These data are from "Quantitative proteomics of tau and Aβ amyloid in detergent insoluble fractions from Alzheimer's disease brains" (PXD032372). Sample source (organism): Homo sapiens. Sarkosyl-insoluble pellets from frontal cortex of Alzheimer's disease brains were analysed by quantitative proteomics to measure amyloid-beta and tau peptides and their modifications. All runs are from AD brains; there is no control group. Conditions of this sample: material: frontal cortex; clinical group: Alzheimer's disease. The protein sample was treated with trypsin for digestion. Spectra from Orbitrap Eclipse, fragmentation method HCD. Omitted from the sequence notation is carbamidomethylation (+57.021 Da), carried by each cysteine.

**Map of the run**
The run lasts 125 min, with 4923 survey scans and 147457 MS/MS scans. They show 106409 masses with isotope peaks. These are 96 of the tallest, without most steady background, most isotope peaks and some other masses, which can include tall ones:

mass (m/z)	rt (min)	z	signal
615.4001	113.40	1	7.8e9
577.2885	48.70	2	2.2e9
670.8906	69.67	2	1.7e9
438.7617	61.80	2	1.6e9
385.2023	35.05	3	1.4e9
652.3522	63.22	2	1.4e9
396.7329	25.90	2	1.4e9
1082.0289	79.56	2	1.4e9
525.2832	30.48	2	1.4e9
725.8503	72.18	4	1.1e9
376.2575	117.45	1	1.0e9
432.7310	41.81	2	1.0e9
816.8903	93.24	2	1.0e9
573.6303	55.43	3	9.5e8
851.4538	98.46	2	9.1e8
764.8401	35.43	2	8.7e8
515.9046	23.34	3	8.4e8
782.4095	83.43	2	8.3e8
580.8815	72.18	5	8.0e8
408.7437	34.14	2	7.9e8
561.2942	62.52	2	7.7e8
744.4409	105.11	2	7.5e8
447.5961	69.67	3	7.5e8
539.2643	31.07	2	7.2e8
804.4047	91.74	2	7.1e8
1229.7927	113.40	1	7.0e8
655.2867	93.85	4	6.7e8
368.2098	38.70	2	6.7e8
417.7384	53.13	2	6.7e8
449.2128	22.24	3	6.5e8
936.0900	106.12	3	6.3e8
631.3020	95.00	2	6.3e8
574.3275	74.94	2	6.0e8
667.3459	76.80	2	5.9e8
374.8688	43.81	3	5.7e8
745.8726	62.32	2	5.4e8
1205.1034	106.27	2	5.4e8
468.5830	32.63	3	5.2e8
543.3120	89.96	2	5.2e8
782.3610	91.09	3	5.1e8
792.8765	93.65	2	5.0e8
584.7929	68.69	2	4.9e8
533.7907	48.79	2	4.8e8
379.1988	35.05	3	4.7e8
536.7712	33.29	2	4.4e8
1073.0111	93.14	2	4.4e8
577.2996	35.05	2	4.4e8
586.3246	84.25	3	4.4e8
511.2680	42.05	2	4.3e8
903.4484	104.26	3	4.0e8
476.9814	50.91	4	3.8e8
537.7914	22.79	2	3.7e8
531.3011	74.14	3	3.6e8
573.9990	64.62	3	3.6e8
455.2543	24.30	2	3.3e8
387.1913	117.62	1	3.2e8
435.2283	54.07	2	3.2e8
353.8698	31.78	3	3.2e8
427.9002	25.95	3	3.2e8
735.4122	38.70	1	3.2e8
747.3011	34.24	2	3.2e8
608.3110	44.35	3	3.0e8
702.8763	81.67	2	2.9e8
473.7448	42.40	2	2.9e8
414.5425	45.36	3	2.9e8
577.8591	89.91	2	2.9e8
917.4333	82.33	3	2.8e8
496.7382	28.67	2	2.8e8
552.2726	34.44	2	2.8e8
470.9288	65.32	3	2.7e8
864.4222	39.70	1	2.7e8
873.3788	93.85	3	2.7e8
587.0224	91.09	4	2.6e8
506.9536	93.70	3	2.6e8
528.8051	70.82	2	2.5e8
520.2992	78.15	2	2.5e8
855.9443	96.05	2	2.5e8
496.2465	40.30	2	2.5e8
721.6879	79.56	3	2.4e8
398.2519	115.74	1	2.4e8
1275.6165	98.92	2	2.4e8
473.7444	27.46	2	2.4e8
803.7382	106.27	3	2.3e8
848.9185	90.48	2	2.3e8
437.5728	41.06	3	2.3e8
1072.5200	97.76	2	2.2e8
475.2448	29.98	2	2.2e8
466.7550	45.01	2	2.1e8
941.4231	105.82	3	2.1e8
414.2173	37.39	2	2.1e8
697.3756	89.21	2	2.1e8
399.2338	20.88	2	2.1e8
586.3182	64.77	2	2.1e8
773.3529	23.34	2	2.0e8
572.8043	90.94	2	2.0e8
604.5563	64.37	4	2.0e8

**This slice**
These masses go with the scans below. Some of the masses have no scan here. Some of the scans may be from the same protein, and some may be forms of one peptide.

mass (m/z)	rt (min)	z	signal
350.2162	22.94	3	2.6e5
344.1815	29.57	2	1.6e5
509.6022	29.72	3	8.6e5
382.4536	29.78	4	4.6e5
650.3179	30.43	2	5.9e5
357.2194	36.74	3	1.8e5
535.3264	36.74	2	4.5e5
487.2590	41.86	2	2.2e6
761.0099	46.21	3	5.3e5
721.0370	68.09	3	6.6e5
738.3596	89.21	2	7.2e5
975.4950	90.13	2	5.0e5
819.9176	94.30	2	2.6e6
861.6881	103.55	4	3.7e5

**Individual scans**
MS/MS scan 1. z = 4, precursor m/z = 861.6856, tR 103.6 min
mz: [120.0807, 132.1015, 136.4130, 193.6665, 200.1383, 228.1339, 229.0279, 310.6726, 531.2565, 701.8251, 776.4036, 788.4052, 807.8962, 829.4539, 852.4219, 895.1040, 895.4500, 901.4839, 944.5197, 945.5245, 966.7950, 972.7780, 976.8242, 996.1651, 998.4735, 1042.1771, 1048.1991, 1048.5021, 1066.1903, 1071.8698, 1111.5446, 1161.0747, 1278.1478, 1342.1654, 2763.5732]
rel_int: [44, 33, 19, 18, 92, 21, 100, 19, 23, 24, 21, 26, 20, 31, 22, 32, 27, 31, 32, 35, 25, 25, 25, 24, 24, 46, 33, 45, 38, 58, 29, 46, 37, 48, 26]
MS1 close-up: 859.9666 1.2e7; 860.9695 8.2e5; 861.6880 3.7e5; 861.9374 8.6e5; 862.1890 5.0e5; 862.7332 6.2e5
Likeliest peptide: NLGDVGEKETETEVLLLEHDVPHQPFSQAVL (confidence 0.90)
Explained peaks: 120.0807 imm F | 132.1015 y1 | 200.1383 a2 | 228.1339 b2 | 531.2565 PFSQA internal | 701.8251 b13++ | 807.8962 b15++ | 852.4219 b23+++ | 895.1040 b24+++ | 1048.1991 b28+++ | 1071.8698 b29+++ | 1111.5446 b20++ | 1161.0747 b21++ | 1278.1478 b23++ | 1342.1654 b24++

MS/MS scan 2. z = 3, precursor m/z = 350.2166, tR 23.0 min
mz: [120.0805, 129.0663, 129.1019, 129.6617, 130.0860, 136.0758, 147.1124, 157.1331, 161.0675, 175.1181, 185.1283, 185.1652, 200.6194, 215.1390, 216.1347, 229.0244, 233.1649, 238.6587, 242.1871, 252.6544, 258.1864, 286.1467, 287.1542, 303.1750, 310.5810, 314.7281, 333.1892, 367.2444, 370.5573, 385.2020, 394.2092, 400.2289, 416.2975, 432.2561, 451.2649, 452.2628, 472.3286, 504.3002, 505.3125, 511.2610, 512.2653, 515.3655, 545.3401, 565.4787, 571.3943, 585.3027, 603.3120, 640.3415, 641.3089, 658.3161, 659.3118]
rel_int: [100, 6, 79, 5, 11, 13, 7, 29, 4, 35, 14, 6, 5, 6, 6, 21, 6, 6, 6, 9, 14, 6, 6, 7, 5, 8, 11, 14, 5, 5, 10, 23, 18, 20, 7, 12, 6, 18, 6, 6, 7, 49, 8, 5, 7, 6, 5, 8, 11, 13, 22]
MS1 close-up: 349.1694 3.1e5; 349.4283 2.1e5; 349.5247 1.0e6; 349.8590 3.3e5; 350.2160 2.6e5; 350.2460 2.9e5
Likeliest peptide: RPLHLVSAR (confidence 0.98)
Explained peaks: 175.1181 y1 | 252.6544 b4++ | 333.1892 y3 | 367.2444 b3 | 432.2561 y4 | 504.3002 b4 | 545.3401 y5

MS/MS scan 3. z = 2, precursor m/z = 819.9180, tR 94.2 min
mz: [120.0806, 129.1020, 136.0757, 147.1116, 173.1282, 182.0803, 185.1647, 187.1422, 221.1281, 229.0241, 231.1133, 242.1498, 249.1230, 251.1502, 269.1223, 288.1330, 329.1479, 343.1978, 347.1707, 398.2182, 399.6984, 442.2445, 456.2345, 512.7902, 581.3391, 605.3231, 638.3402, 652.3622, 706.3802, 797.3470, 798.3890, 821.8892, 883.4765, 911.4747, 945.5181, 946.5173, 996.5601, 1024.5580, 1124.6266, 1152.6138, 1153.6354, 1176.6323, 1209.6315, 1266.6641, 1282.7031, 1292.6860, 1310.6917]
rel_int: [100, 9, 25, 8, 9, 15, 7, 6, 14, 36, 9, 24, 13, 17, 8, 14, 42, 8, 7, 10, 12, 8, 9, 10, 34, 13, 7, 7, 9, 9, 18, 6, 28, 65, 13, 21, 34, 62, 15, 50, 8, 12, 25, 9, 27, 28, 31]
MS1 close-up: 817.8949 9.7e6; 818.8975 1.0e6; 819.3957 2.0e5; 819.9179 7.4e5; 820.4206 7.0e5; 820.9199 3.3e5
Likeliest peptide: VRLPDGCLLQGTFY (confidence 0.99)
Explained peaks: 120.0806 imm F | 136.0757 imm Y | 182.0803 y1 | 221.1281 TF-CO internal | 231.1133 TF-H2O internal | 242.1498 LQ internal | 249.1230 TF internal | 329.1479 y2 | 399.6984 b7++ | 581.3391 b5 | 605.3231 b11++ | 798.3890 b7 | 883.4765 a8 | 911.4747 b8 | 996.5601 a9 | 1024.5580 b9 | 1124.6266 a10 | 1152.6138 b10 | 1209.6315 b11 | 1310.6917 b12

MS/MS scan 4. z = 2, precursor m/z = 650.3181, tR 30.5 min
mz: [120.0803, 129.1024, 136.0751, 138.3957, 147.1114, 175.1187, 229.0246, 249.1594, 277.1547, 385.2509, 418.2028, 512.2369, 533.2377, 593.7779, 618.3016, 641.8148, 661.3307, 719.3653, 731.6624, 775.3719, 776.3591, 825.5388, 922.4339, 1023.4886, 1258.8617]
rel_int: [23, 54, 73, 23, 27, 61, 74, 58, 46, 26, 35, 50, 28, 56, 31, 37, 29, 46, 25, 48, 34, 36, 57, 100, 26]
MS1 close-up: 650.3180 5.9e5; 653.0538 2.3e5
Likeliest peptide: IYTFNKDQDR (confidence 0.99)
Explained peaks: 120.0803 imm F | 136.0751 imm Y | 175.1187 y1 | 249.1594 a2 | 277.1547 b2 | 418.2028 y3 | 512.2369 y8++ | 533.2377 y4 | 593.7779 y9++ | 641.8148 precursor-NH3++ | 661.3307 y5 | 775.3719 y6 | 922.4339 y7 | 1023.4886 y8

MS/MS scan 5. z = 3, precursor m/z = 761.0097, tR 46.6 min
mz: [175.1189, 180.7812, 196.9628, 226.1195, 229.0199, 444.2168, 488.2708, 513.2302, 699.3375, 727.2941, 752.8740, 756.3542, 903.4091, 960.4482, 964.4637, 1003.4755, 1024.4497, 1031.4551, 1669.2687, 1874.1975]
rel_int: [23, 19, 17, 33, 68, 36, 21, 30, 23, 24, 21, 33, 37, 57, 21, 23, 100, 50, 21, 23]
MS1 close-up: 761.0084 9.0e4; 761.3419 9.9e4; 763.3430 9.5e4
Likeliest peptide: unidentified

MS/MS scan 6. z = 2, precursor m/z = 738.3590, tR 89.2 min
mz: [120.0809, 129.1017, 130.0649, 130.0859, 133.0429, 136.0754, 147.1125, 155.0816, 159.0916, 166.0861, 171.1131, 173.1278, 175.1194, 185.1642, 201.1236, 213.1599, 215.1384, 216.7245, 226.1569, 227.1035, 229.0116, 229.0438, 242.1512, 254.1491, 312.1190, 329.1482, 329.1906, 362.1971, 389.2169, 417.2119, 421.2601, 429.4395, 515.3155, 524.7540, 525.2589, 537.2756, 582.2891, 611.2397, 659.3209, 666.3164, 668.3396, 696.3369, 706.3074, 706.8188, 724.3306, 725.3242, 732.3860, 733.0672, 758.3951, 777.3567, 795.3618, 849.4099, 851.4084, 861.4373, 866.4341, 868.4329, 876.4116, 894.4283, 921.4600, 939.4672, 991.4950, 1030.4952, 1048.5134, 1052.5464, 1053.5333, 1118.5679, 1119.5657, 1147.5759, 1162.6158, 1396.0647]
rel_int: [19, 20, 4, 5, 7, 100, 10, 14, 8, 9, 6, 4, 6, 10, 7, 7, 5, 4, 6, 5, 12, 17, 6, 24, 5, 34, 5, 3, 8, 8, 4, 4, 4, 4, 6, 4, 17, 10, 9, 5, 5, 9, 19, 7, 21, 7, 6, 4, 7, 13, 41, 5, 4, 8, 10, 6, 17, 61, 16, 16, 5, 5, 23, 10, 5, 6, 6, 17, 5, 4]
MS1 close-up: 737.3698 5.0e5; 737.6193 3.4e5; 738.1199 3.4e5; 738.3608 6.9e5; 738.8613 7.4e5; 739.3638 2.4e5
Likeliest peptide: EEGSAHLAVPGVYF (confidence 0.99)
Explained peaks: 120.0809 imm F | 136.0754 imm Y | 155.0816 PG internal | 166.0861 y1 | 171.1131 AV internal | 254.1491 VPG internal | 329.1482 y2 | 417.2119 PGVY internal | 524.7540 b11++ | 525.2589 b11++ isotope | 582.2891 y5 | 611.2397 b6 | 706.3074 b7-H2O | 724.3306 b7 | 777.3567 b8-H2O | 795.3618 b8 | 866.4341 a9 | 876.4116 b9-H2O | 894.4283 b9 | 991.4950 b10 | 1030.4952 b11-H2O | 1048.5134 b11 | 1147.5759 b12

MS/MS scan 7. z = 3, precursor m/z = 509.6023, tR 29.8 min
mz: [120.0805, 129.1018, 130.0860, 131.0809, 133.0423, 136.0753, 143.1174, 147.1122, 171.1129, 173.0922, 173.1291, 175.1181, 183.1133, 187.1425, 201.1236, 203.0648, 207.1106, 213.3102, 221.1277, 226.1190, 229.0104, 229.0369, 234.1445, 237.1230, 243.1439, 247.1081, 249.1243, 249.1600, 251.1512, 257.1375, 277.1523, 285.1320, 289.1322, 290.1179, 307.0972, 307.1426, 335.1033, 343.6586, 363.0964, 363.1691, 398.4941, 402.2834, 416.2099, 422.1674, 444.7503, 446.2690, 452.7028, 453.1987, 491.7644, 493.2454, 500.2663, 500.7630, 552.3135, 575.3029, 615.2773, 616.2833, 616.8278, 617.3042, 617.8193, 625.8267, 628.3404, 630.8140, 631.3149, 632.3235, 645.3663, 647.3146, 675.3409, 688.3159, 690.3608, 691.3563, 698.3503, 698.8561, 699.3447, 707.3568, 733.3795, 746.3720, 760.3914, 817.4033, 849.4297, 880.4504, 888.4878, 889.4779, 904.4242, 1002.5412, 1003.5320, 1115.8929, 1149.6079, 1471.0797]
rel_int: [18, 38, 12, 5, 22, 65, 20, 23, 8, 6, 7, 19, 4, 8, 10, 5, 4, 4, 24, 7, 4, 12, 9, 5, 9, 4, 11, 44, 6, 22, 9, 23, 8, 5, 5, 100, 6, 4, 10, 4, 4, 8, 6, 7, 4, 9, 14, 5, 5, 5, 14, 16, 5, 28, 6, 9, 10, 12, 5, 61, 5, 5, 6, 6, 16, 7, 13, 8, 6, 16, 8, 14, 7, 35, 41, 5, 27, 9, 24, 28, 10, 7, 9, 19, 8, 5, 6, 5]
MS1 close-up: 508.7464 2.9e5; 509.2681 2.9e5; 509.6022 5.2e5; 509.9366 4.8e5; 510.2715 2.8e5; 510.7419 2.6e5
Compared with scan 4, this peptide measures about 227.16 Da heavier. Recurring here: that scan's b2. Moved by the same mass: that scan's y1 to 402.2834 (y3 here), y3 to 645.3663 (y5 here), y4 to 760.3914 (y6 here), y5 to 888.4878 (y7 here), y6 to 1002.5412 (y8 here).
Likeliest peptide: IYTFNKDQDRVK (confidence 0.99)
Explained peaks: 120.0805 imm F | 129.1018 y1-H2O | 130.0860 y1-NH3 | 136.0753 imm Y | 147.1122 y1 | 249.1600 a2 | 277.1523 b2 | 402.2834 y3 | 444.7503 y7++ | 575.3029 y9++ | 616.8278 y10-H2O++ | 617.3042 y10-NH3++ | 625.8267 y10++ | 628.3404 y5-NH3 | 645.3663 y5 | 698.3503 y11-H2O++ | 698.8561 y11-H2O++ isotope | 707.3568 y11++ | 760.3914 y6 | 888.4878 y7 | 1002.5412 y8 | 1149.6079 y9

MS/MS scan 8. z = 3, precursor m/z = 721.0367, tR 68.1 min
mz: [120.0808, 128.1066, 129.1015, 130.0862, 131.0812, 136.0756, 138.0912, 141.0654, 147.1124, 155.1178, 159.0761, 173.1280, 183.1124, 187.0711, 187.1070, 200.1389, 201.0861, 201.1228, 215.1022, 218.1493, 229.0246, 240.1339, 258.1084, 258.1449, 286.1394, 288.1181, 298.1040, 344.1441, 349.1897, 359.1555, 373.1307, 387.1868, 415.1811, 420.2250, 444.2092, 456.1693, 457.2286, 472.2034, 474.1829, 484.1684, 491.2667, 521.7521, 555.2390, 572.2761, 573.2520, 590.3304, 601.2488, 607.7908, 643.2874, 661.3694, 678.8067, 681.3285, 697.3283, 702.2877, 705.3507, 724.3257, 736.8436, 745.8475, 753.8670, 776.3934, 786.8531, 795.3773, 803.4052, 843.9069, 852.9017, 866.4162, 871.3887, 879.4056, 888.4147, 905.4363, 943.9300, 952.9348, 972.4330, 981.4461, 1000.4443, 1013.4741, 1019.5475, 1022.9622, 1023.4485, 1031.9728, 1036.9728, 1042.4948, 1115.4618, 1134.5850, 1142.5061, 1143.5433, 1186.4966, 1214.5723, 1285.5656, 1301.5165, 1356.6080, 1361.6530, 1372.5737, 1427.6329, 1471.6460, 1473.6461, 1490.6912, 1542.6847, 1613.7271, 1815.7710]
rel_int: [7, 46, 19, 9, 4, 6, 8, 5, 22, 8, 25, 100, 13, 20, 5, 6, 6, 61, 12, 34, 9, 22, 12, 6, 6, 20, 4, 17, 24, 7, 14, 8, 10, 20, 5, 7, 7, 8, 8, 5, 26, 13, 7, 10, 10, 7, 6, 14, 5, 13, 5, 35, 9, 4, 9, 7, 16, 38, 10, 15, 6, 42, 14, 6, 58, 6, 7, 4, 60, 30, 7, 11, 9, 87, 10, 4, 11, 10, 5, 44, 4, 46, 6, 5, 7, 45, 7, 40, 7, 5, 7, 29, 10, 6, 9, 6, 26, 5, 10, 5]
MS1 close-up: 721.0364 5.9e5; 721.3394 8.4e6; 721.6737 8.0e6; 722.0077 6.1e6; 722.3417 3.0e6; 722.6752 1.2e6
Likeliest peptide: KKLSVDEM(ox)IHEAQNFVEK (confidence 0.45); or something unlisted (confidence 0.55)
Explained peaks: 120.0808 imm F | 129.1015 b2++ | 130.0862 y1-NH3 | 147.1124 y1 | 258.1449 y2-H2O | 681.3285 y11++ | 736.8436 y12-H2O++ | 745.8475 y12++ | 852.9017 y14++ | 1361.6530 y11 | 1473.6461 y12-NH3 | 1490.6912 y12
Looks chimeric with: VTGEADVEFATHEDAVAAMAK (3+), giving 201.1228 b2 | 218.1493 y2 | 349.1897 y3 | 387.1868 b4 | 420.2250 y4 | 491.2667 y5 | 573.2520 b6 | 590.3304 y6 | 661.3694 y7 | 776.3934 y8 | 905.4363 y9 | 1042.4948 y10 | 1143.5433 y11

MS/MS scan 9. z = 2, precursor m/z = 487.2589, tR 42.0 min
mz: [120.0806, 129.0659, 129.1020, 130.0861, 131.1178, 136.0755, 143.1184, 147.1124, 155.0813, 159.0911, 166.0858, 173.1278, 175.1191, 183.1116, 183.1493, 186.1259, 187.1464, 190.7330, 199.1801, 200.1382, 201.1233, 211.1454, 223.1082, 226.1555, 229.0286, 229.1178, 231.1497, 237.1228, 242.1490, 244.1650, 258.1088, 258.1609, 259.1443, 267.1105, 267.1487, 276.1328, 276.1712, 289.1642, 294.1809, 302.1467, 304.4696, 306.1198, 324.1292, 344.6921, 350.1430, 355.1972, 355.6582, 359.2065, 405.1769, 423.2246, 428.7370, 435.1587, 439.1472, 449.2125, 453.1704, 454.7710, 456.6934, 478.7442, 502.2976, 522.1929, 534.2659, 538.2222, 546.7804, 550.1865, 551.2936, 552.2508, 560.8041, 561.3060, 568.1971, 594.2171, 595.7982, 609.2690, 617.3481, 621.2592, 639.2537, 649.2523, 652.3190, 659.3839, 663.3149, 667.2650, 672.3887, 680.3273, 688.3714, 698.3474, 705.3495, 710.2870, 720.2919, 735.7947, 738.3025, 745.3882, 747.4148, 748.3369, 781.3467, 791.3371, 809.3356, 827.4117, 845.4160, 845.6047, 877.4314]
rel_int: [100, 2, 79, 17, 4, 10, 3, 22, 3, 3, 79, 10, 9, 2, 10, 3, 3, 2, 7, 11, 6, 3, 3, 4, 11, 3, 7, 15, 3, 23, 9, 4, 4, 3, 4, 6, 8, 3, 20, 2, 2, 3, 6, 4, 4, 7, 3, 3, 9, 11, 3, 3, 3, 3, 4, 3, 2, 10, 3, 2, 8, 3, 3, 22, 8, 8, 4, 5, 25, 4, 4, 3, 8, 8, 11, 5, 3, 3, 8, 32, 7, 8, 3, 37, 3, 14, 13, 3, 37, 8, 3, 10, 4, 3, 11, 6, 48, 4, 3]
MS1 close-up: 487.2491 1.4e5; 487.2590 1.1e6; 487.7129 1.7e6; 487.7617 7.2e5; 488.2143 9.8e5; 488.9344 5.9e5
Likeliest peptide: KFFQEFK (confidence 0.99)
Explained peaks: 120.0806 imm F | 129.1020 y1-H2O | 130.0861 y1-NH3 | 147.1124 y1 | 258.1609 b2-H2O | 259.1443 b2-NH3 | 267.1487 b4-H2O++ | 276.1712 b2 | 294.1809 y2 | 405.1769 FQE internal | 423.2246 y3 | 478.7442 precursor-NH3++ | 534.2659 b4-NH3 | 551.2936 b4 | 663.3149 b5-NH3 | 680.3273 b5 | 698.3474 y5 | 827.4117 b6 | 845.4160 y6

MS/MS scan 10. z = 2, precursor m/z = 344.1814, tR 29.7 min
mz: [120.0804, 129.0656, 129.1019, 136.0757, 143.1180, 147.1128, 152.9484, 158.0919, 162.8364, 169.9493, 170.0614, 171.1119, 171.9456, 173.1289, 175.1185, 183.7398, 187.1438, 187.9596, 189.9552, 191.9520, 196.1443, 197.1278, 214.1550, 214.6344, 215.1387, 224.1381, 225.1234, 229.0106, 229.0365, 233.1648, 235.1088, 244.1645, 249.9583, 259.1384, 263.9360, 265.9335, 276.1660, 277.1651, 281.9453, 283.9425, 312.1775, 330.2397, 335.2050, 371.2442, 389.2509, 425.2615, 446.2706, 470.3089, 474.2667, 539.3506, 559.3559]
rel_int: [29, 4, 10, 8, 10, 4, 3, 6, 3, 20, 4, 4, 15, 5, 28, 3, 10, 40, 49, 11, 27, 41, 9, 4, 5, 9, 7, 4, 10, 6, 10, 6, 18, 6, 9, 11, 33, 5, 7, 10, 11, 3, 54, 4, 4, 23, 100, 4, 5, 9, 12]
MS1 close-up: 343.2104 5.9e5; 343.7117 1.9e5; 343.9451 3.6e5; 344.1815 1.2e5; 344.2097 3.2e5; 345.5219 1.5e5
Likeliest peptide: no confident match

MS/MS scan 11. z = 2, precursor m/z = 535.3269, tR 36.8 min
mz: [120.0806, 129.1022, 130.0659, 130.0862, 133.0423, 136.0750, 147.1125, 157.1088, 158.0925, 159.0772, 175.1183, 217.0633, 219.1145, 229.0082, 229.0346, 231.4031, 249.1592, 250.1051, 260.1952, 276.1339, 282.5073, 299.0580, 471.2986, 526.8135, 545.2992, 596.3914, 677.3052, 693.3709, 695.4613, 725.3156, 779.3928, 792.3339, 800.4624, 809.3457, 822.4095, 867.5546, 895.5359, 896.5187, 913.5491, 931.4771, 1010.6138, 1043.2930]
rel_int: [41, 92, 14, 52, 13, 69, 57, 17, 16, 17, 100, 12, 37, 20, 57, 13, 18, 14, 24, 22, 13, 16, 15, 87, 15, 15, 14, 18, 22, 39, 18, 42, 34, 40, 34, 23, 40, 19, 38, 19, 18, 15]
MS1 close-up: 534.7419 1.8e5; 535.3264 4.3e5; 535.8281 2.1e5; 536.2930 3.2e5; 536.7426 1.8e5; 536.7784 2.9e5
Likeliest peptide: RLAAIAVAER (confidence 0.99)
Explained peaks: 157.1088 y1-H2O | 158.0925 y1-NH3 | 175.1183 y1 | 526.8135 precursor-NH3++ | 545.2992 y5 | 596.3914 b6 | 695.4613 b7 | 800.4624 y8 | 895.5359 b9 | 896.5187 y9-NH3 | 913.5491 y9

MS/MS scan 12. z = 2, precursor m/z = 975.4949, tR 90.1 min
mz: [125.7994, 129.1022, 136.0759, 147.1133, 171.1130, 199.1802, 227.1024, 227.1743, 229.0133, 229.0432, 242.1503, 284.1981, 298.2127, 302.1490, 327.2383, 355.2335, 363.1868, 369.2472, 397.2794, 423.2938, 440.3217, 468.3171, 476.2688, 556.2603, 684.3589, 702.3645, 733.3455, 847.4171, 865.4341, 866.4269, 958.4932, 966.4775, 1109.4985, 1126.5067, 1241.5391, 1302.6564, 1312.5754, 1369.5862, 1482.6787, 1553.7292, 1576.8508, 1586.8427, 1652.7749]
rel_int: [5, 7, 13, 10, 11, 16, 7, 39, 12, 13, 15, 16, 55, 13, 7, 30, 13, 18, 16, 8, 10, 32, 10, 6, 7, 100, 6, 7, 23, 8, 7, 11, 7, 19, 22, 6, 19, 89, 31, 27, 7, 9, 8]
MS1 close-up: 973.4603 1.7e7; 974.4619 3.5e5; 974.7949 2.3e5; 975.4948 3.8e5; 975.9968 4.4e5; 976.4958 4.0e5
Likeliest peptide: LLAVAIGADCTYPELTDK (confidence 0.99)
Explained peaks: 129.1022 y1-H2O | 136.0759 imm Y | 147.1133 y1 | 171.1130 AV internal | 199.1802 a2 | 227.1024 PE internal | 227.1743 b2 | 242.1503 AVA internal | 284.1981 LAV internal | 298.2127 b3 | 355.2335 LAVA internal | 363.1868 y3 | 397.2794 b4 | 440.3217 a5 | 468.3171 b5 | 476.2688 y4 | 556.2603 PELTD internal | 684.3589 y6-H2O | 702.3645 y6 | 847.4171 y7-H2O | 865.4341 y7 | 966.4775 y8 | 1109.4985 y9-NH3 | 1126.5067 y9 | 1241.5391 y10 | 1312.5754 y11 | 1369.5862 y12 | 1482.6787 y13 | 1553.7292 y14 | 1652.7749 y15

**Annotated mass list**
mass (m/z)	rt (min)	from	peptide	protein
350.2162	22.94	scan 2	RPLHLVSAR	FBXO44
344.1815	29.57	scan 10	not assigned	-
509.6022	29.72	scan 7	IYTFNKDQDRVK	UBXN6
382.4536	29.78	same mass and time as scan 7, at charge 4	IYTFNKDQDRVK	UBXN6
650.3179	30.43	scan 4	IYTFNKDQDR	UBXN6
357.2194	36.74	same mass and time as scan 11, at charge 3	RLAAIAVAER	YTHDC2
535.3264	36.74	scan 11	RLAAIAVAER	YTHDC2
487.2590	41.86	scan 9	KFFQEFK	UBXN6
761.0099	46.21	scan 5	not assigned	-
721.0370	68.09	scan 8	KKLSVDEM(ox)IHEAQNFVEK (only a guess)	FER1L6, if the peptide is right
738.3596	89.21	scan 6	EEGSAHLAVPGVYF	UBXN6
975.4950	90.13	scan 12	LLAVAIGADCTYPELTDK	DIS3
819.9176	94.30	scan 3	VRLPDGCLLQGTFY	UBXN6
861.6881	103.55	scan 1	NLGDVGEKETETEVLLLEHDVPHQPFSQAVL	DIS3

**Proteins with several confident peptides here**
- Scans 1 and 12: 2 peptides of Exosome complex exonuclease RRP44 (DIS3, Q9Y2L1). These scans cover residues 419-449 and 790-807 of its 958 residues.
- Scans 3, 4, 6, 7 and 9: 5 peptides of UBX domain-containing protein 6 (UBXN6, Q9BZV1). These scans cover residues 3-9, 110-123, 161-172 and 341-354 of its 441 residues.